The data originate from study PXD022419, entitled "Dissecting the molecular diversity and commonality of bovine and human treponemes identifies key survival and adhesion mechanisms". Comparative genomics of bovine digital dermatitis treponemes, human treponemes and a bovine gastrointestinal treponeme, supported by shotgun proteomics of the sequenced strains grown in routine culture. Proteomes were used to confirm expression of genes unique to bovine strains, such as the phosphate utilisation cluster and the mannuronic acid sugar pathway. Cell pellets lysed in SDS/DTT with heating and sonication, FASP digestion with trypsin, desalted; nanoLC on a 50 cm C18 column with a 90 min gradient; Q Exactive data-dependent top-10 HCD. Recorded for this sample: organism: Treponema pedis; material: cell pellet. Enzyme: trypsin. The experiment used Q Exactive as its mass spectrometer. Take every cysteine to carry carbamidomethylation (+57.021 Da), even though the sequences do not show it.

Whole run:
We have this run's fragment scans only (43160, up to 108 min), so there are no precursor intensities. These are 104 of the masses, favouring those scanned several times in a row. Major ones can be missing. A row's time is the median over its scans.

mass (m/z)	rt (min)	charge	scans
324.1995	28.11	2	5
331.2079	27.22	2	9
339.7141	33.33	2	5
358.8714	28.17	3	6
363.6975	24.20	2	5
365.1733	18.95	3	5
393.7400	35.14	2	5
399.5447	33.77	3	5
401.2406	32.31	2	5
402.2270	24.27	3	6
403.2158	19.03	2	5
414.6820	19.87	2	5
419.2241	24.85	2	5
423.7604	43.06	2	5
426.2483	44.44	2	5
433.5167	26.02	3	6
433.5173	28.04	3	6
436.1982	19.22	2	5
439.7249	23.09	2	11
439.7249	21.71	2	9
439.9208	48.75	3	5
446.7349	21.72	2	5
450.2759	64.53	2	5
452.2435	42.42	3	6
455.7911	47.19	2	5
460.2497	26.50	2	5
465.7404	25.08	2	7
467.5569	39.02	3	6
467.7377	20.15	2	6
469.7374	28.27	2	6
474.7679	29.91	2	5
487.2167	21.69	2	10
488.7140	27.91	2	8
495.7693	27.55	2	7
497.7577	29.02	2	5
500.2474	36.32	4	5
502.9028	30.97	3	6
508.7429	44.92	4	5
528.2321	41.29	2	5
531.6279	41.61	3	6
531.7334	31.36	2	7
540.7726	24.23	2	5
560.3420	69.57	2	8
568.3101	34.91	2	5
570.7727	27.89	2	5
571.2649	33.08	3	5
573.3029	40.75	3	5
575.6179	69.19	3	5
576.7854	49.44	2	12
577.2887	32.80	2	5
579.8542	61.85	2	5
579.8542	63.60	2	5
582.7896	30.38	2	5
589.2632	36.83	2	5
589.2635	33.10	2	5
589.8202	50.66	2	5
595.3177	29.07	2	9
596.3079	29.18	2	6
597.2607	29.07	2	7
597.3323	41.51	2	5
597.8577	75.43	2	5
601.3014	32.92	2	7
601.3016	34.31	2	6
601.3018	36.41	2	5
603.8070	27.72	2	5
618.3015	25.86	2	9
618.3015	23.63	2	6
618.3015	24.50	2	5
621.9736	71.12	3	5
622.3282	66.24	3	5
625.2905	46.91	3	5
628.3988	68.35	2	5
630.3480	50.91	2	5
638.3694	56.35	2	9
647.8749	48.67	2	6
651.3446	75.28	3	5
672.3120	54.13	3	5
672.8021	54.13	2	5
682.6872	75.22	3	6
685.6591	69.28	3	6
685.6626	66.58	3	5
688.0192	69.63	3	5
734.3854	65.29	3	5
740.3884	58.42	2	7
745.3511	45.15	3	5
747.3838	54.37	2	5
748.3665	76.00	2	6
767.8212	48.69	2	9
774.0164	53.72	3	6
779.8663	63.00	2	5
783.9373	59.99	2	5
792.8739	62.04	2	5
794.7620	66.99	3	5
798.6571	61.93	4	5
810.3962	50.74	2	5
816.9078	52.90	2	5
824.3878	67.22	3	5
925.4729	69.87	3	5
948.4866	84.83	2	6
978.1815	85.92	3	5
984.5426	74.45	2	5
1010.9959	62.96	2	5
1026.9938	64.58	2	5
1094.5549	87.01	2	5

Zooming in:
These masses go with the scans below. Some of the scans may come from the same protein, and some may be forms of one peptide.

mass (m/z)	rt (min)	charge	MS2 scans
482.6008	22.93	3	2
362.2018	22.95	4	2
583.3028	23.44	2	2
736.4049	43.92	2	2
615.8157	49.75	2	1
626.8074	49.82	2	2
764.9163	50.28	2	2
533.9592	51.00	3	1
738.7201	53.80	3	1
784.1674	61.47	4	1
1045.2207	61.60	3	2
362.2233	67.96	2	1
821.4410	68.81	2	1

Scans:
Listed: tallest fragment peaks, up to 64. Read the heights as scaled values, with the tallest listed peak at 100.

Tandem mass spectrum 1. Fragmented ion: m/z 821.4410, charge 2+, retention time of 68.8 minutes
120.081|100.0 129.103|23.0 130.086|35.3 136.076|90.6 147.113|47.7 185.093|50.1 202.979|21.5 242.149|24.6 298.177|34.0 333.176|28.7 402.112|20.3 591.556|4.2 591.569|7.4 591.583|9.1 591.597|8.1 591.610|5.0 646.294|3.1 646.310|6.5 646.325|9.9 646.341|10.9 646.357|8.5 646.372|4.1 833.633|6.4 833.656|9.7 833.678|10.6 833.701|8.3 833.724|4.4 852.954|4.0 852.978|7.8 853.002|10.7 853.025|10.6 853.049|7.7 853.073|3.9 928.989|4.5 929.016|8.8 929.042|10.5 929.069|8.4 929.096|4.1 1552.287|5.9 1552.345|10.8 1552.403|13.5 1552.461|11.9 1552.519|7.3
Fragment matches: 185.093 -> b2; 147.113 -> y1; 130.086 -> y1-NH3; 298.177 -> b3; 333.176 -> y3; 242.149 -> int(AIG); 129.103 -> y1-H2O; 646.341 -> y6
Hits:
  (+42.01)-AALTNEQIIEAIGEK (0.90)

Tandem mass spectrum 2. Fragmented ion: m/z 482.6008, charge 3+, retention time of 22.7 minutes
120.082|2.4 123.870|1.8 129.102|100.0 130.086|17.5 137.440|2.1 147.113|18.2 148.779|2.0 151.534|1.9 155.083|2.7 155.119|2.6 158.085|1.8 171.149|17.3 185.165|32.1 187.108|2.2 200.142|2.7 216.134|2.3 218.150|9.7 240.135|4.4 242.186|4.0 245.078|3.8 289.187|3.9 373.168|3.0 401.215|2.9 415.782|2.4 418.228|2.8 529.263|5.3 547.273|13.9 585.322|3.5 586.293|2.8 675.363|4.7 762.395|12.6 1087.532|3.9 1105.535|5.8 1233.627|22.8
Fragment matches: 129.102 -> y1-H2O; 185.165 -> a2; 1233.627 -> y11; 147.113 -> y1; 130.086 -> y1-NH3; 547.273 -> y5; 762.395 -> y7; 218.150 -> y2; 1105.535 -> y10; 529.263 -> y5-H2O; 675.363 -> y6; 242.186 -> int(LK); 289.187 -> y3; 1087.532 -> y10-H2O; 245.078 -> int(ED); 585.322 -> b5; 373.168 -> int(KED); 418.228 -> y4; 216.134 -> int(SK); 187.108 -> int(VS)
Hits:
  VLKEDVSKEEAAK (0.99)

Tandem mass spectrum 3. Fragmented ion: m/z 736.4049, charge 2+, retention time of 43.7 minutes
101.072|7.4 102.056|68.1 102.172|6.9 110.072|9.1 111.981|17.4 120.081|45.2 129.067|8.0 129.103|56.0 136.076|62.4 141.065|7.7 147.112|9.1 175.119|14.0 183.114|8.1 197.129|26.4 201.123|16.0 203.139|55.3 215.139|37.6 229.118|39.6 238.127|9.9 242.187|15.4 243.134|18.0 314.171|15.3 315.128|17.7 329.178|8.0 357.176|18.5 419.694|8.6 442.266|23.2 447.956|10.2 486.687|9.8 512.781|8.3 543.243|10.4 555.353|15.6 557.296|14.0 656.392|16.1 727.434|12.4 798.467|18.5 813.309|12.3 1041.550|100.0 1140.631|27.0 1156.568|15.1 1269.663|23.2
Fragment matches: 1041.550 -> b11; 102.056 -> imm E; 203.139 -> y2; 1140.631 -> b12; 442.266 -> b4; 1269.663 -> b13; 798.467 -> b8; 315.128 -> int(AGGE); 656.392 -> b6; 555.353 -> b5; 242.187 -> b2; 314.171 -> y3-H2O; 727.434 -> b7
Hits:
  IKEAITAAGGEVEIA (0.99)

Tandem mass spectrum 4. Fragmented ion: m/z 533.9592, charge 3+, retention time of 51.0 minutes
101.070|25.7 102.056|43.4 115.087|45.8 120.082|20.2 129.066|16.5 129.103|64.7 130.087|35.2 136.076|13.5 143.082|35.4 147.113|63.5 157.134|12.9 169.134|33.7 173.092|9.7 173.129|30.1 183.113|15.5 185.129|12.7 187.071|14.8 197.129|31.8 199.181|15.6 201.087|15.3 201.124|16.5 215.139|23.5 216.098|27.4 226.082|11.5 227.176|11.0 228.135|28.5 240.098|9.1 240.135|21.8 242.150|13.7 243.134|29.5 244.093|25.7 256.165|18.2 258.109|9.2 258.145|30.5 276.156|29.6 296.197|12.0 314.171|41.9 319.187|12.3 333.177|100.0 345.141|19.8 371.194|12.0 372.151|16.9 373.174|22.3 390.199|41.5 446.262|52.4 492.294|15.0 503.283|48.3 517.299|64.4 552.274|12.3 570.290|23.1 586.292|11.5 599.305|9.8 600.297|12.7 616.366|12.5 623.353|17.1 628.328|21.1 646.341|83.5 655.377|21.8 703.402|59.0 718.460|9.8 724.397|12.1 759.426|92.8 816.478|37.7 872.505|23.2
Compared with scan 1, this peptide measures about 42.01 Da lighter. Shared peaks include scan 1's y1, y3 and y6. Shifted by that mass: that scan's b2 to 143.082, b3 to 256.165.
Fragment matches: 333.177 -> y3; 759.426 -> y7; 646.341 -> y6; 129.103 -> y1-H2O; 517.299 -> y5; 147.113 -> y1; 446.262 -> y4; 115.087 -> a2; 102.056 -> imm E; 314.171 -> int(IEA); 143.082 -> b2; 130.087 -> y1-NH3; 258.145 -> y2-H2O; 276.156 -> y2; 101.070 -> imm Q; 872.505 -> y8; 628.328 -> y6-H2O; 345.141 -> int(TNE); 256.165 -> b3; 372.151 -> int(NEQ); 242.150 -> int(AIG); 600.297 -> b6; 371.194 -> int(EQI)
Hits:
  AALTNEQIIEAIGEK (0.99)
Likely co-fragmented peptide: QKDTLPVLSIINEK, charge 3, m/z 533.31; its peaks: 390.199 -> y3; 503.283 -> y4; 616.366 -> y5; 703.402 -> y6; 816.478 -> y7

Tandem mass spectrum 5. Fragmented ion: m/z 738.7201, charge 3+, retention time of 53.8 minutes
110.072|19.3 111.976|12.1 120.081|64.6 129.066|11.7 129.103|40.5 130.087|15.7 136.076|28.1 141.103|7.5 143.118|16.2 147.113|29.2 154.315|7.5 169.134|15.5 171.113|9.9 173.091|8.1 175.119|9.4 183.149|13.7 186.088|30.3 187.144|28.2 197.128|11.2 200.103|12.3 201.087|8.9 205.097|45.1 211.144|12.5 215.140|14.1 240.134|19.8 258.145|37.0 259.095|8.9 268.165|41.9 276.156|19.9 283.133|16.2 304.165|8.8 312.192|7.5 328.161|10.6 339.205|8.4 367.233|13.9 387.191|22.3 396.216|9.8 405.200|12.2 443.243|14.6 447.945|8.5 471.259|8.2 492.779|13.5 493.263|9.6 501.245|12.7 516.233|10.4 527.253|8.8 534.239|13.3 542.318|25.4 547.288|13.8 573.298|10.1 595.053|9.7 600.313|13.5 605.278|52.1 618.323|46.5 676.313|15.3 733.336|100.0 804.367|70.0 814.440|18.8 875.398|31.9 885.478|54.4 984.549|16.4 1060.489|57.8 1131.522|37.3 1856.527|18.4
Fragment matches: 733.336 -> y7; 804.367 -> y8; 120.081 -> imm F; 1060.489 -> y12; 885.478 -> b10; 605.278 -> y5; 618.323 -> b7; 205.097 -> b2; 268.165 -> int(APV); 129.103 -> y1-H2O; 1131.522 -> y13; 258.145 -> y2-H2O; 875.398 -> y9; 186.088 -> int(AGG); 147.113 -> y1; 387.191 -> y3-H2O; 276.156 -> y2; 240.134 -> int(AAP); 814.440 -> b9; 984.549 -> b11; 143.118 -> int(VA-CO); 130.087 -> y1-NH3; 169.134 -> int(PV-CO); 676.313 -> y6; 367.233 -> int(PVAV); 547.288 -> b6; 600.313 -> b7-H2O; 534.239 -> y4; 200.103 -> int(GAA); 405.200 -> y3; 129.066 -> int(AG); 197.128 -> int(PV); 516.233 -> y4-H2O; 171.113 -> int(VA); 201.087 -> int(AE); 304.165 -> b3; 339.205 -> int(AAPV); 173.091 -> int(TA)
Hits:
  FGVTAAAPVAVVAGGAAAGAAEEEK (0.99)

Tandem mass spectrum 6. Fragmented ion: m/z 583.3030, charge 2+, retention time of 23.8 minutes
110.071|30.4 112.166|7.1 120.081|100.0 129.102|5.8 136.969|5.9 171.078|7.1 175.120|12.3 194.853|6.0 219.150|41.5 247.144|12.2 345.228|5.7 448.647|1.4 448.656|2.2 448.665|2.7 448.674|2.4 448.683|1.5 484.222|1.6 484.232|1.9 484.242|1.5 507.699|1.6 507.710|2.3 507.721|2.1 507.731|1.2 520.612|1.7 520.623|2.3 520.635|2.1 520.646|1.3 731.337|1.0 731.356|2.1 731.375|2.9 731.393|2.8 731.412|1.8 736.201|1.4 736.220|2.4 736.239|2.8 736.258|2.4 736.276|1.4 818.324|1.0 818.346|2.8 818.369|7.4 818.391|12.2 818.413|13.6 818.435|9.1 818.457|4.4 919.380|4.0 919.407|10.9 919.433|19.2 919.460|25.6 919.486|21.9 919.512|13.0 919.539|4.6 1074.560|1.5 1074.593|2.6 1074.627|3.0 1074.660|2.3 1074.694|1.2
Fragment matches: 120.081 -> imm F; 219.150 -> a2; 919.460 -> y9; 818.413 -> y8; 175.120 -> y1; 247.144 -> b2; 345.228 -> y3; 731.375 -> y7
Hits:
  VFTSGNSQAVR (0.99)

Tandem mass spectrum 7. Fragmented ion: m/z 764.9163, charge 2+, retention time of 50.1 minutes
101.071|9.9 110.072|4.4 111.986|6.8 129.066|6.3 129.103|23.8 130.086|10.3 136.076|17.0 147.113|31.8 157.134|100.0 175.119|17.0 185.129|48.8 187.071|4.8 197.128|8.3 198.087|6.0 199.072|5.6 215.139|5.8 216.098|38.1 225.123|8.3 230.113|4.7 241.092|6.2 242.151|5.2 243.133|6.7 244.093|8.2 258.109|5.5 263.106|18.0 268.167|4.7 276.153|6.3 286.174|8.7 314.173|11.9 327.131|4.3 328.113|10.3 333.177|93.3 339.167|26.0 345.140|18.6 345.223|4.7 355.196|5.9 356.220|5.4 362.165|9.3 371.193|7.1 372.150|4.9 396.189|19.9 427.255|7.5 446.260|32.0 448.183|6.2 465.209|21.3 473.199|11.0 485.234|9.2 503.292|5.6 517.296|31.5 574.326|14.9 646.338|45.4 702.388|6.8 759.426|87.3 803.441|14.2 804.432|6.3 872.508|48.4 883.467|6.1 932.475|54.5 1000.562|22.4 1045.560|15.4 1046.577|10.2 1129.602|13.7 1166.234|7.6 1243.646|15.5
Compared with scan 4, the neutral mass is about 71.04 Da lighter. Recurring here: scan 4's y1, y2, y3, y4, y5, y6, y7 and y8. Moved by the same mass: that scan's b3 to 185.129 (b2 here).
Fragment matches: 157.134 -> a2; 333.177 -> y3; 759.426 -> y7; 185.129 -> b2; 872.508 -> y8; 646.338 -> y6; 216.098 -> int(TN); 446.260 -> y4; 147.113 -> y1; 517.296 -> y5; 129.103 -> y1-H2O; 1000.562 -> y9; 345.140 -> int(TNE); 1243.646 -> y11; 1129.602 -> y10; 473.199 -> int(TNEQ); 130.086 -> y1-NH3; 101.071 -> imm Q; 485.234 -> int(NEQI); 286.174 -> b3; 225.123 -> int(IE-H2O); 197.128 -> int(LT-H2O); 244.093 -> int(NE); 427.255 -> int(IIEA); 371.193 -> int(EQI); 243.133 -> int(IE); 276.153 -> y2; 198.087 -> int(TN-H2O); 215.139 -> int(LT); 258.109 -> int(EQ); 242.151 -> int(QI); 372.150 -> int(NEQ); 187.071 -> int(GE); 230.113 -> int(EQ-CO); 268.167 -> b3-H2O; 327.131 -> int(TNE-H2O)
Hits:
  ALTNEQIIEAIGEK (0.99)

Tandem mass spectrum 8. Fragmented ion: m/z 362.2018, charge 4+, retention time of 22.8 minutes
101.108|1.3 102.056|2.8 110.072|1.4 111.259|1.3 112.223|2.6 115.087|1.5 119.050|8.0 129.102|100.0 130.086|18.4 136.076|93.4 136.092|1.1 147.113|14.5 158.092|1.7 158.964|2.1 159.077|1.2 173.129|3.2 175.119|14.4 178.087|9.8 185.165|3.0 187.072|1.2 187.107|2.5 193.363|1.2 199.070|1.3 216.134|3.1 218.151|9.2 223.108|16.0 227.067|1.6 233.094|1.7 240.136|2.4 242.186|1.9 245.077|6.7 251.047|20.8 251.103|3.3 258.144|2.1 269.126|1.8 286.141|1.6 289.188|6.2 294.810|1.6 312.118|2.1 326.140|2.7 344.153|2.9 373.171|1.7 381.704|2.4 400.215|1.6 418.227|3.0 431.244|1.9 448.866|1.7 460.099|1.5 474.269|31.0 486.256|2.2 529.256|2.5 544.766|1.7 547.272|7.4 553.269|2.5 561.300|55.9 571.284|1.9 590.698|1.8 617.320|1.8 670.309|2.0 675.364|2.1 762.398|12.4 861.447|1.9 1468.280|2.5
The same neutral mass as scan 2, in a different charge state and at about the same time. Shared peaks include that scan's y1, y2, y3, y4, y5, y6 and y7.
Fragment matches: 129.102 -> y1-H2O; 130.086 -> y1-NH3; 147.113 -> y1; 762.398 -> y7; 218.151 -> y2; 547.272 -> y5; 289.188 -> y3; 185.165 -> a2; 418.227 -> y4; 102.056 -> imm E; 529.256 -> y5-H2O; 553.269 -> y10^2; 381.704 -> y7^2; 675.364 -> y6; 431.244 -> y8^2; 617.320 -> y11^2; 544.766 -> y10-NH3^2; 400.215 -> y4-H2O; 101.108 -> imm K
Hits:
  VLKEDVSKEEAAK (0.99)

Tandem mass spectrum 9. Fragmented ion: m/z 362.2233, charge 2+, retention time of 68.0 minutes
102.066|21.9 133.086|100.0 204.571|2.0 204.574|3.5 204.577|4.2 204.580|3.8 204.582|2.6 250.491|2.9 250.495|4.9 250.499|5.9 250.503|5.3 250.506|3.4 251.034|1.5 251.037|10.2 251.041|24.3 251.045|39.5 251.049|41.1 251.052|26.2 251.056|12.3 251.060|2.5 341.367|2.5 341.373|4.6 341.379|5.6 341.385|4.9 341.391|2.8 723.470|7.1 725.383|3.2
Fragment matches: none made
Hits: unassigned

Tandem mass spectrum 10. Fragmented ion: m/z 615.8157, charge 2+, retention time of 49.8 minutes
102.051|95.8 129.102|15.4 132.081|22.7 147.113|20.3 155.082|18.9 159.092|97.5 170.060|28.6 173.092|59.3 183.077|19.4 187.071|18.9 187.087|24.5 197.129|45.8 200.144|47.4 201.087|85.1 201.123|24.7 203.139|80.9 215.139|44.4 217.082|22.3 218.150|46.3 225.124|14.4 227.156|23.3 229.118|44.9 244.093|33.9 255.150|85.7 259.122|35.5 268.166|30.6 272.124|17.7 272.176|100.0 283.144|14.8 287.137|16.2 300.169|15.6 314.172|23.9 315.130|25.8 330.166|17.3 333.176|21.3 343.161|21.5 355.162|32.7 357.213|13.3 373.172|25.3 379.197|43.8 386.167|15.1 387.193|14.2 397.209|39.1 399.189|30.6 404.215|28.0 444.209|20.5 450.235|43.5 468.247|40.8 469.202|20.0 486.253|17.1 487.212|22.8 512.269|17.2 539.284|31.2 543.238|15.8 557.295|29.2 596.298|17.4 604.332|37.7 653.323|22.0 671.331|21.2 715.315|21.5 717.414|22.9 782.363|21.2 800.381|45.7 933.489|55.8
Relative to scan 3, this peptide measures about 241.18 Da lighter. Recurring here: scan 3's y2. Moved by the same mass: scan 3's b4 to 201.087 (b2 here), b5 to 314.172 (b3 here), b7 to 486.253 (b5 here), b8 to 557.295 (b6 here), b11 to 800.381 (b9 here).
Fragment matches: 201.087 -> b2; 203.139 -> y2; 173.092 -> a2; 800.381 -> b9; 468.247 -> b5-H2O; 397.209 -> b4-H2O; 244.093 -> int(GGE); 539.284 -> b6-H2O; 557.295 -> b6; 315.130 -> int(AGGE); 314.172 -> b3; 653.323 -> b8-H2O; 343.161 -> int(GGEV); 671.331 -> b8; 782.363 -> b9-H2O; 183.077 -> b2-H2O; 486.253 -> b5; 357.213 -> int(AITA)
Hits:
  EAITAAGGEVEIA (0.99)

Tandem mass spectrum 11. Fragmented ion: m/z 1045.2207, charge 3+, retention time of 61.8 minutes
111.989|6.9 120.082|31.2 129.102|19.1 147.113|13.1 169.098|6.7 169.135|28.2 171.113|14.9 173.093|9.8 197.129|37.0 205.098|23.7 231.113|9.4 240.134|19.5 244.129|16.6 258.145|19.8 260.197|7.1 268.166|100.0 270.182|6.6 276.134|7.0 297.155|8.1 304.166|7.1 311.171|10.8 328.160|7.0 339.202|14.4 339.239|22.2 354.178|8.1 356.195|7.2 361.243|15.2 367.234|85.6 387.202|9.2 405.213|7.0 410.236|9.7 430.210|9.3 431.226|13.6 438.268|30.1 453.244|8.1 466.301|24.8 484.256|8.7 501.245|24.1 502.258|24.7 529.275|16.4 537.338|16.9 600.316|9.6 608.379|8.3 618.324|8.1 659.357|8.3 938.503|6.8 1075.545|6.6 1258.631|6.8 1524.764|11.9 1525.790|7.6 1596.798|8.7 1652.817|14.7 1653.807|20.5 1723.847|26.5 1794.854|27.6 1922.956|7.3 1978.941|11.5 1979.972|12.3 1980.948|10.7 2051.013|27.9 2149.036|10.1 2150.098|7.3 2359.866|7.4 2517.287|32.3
Against scan 5, this peptide measures about 919.50 Da heavier. The peaks in common include that scan's b2, b3, b7 and y1. Moved by the same mass: scan 5's y5 to 1524.764 (y13 here), y7 to 1652.817 (y15 here), y8 to 1723.847 (y16 here), y12 to 1979.972 (y20 here), y13 to 2051.013 (y21 here).
Fragment matches: 268.166 -> int(APV); 367.234 -> int(PVAV); 120.082 -> imm F; 2051.013 -> y21; 1723.847 -> y16; 466.301 -> int(PVAVV); 205.098 -> b2; 1653.807 -> y15 iso1; 258.145 -> int(GVT); 240.134 -> int(AAP); 129.102 -> y1-H2O; 537.338 -> int(PVAVVA); 244.129 -> int(TAA); 529.275 -> b6-H2O; 361.243 -> y3; 1652.817 -> y15; 339.202 -> int(AAPV); 147.113 -> y1; 1979.972 -> y20; 1524.764 -> y13; 311.171 -> int(AAAP); 410.236 -> y7-H2O^2; 600.316 -> b7-H2O; 387.202 -> b4-H2O; 618.324 -> b7; 1922.956 -> y19; 2150.098 -> y22; 260.197 -> y2; 304.166 -> b3; 405.213 -> b4; 938.503 -> y8; 1075.545 -> y22^2
Hits:
  FGVTAAAPVAVVAGGAAAGAAEEEKTEFTVTLK (0.90)

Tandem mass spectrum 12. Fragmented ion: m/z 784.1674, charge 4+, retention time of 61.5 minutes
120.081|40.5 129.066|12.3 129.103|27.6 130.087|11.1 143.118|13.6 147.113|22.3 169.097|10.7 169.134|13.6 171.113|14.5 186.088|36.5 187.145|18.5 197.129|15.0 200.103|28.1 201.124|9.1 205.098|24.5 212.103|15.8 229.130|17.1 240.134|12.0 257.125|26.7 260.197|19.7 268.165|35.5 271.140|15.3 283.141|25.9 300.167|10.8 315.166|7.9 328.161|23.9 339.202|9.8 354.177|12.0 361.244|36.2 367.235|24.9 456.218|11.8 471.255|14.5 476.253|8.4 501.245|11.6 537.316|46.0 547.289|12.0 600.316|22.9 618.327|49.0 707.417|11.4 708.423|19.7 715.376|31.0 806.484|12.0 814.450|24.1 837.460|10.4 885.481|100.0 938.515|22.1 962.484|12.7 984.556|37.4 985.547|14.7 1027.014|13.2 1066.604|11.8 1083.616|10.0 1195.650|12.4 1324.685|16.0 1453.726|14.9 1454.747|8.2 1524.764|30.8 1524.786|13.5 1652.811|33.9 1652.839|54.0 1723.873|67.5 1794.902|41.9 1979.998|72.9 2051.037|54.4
Same neutral mass as scan 11, in a different charge state and at about the same time. Shared peaks include that scan's y2, y3, y8, y13, y15, y16, y20 and y21.
Fragment matches: 885.481 -> b10; 1979.998 -> y20; 1723.873 -> y16; 2051.037 -> y21; 1652.839 -> y15; 618.327 -> b7; 1794.902 -> y17; 120.081 -> imm F; 984.556 -> b11; 186.088 -> int(AGG); 361.244 -> y3; 268.165 -> int(APV); 715.376 -> b8; 200.103 -> int(GAA); 129.103 -> y1-H2O; 257.125 -> int(AGGA); 367.235 -> int(PVAV); 205.098 -> b2; 814.450 -> b9; 600.316 -> b7-H2O; 147.113 -> y1; 938.515 -> y8; 708.423 -> y6; 260.197 -> y2; 1324.685 -> y11; 271.140 -> int(GAAA); 197.129 -> int(PV); 1453.726 -> y12; 171.113 -> int(VA); 169.134 -> int(PV-CO); 143.118 -> int(VA-CO); 1524.786 -> y13; 1195.650 -> y10; 129.066 -> int(AG); 240.134 -> int(AAP); 547.289 -> b6; 1066.604 -> y9; 130.087 -> y1-NH3; 169.097 -> int(AP); 837.460 -> y7; 1083.616 -> b12; 339.202 -> int(AAPV); 201.124 -> int(VT); 476.253 -> b5; 315.166 -> int(TAAA)
Hits:
  FGVTAAAPVAVVAGGAAAGAAEEEKTEFTVTLK (0.99)

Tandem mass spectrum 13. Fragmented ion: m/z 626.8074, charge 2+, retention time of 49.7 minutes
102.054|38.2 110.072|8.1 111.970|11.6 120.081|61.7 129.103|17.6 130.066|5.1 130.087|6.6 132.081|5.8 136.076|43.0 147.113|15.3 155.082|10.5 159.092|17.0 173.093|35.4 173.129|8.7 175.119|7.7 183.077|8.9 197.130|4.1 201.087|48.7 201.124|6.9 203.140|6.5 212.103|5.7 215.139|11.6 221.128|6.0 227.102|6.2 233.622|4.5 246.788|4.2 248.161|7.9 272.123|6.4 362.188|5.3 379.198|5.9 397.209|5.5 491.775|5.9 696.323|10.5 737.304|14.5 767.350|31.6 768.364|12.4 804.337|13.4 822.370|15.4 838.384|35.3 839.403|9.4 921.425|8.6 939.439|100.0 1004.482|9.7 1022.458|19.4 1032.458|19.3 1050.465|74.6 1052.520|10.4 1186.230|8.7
Compared with scan 10, the neutral mass is about 21.98 Da heavier. The peaks in common include scan 10's b2 and y2. Moved by the same mass: that scan's b9 to 822.370.
Fragment matches: 939.439 -> y10; 1050.465 -> b11; 201.087 -> b2; 102.054 -> a1; 173.093 -> a2; 838.384 -> y9; 767.350 -> y8; 1032.458 -> b11-H2O; 822.370 -> b9; 804.337 -> b9-H2O; 215.139 -> int(IT); 696.323 -> y7; 1052.520 -> y11; 183.077 -> b2-H2O; 921.425 -> b10; 203.140 -> y2; 397.209 -> b4-H2O; 197.130 -> int(IT-H2O)
Hits:
  EAITAAGGEVEIA with a sodium ion in place of a proton (+21.982 Da); the site is not settled (0.90)

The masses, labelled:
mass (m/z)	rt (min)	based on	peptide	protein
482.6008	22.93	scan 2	VLKEDVSKEEAAK	rplL
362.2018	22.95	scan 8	VLKEDVSKEEAAK	rplL
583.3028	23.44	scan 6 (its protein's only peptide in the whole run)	VFTSGNSQAVR	SpoVT-AbrB domain-containing protein (A0AA87NMS2) (rests on one peptide)
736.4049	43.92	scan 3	IKEAITAAGGEVEIA	rplL
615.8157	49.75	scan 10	EAITAAGGEVEIA	rplL
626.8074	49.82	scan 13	EAITAAGGEVEIA, carrying a sodium ion in place of a proton (+21.982 Da) at an undetermined site	rplL
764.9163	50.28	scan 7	ALTNEQIIEAIGEK	rplL
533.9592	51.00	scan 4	AALTNEQIIEAIGEK	rplL
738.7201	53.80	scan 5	FGVTAAAPVAVVAGGAAAGAAEEEK	rplL
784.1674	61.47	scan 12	FGVTAAAPVAVVAGGAAAGAAEEEKTEFTVTLK	rplL
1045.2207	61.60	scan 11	FGVTAAAPVAVVAGGAAAGAAEEEKTEFTVTLK	rplL
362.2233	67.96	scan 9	no label	-
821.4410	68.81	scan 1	(+42.01)-AALTNEQIIEAIGEK	rplL

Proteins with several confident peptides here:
- Scans 1, 2, 3, 4, 5, 7, 8, 10, 11, 12 and 13: 7 peptides of Large ribosomal subunit protein bL12 (rplL, S5ZY58, Treponema pedis). These scans cover residues 2-16, 32-64 and 101-128 of its 128 residues.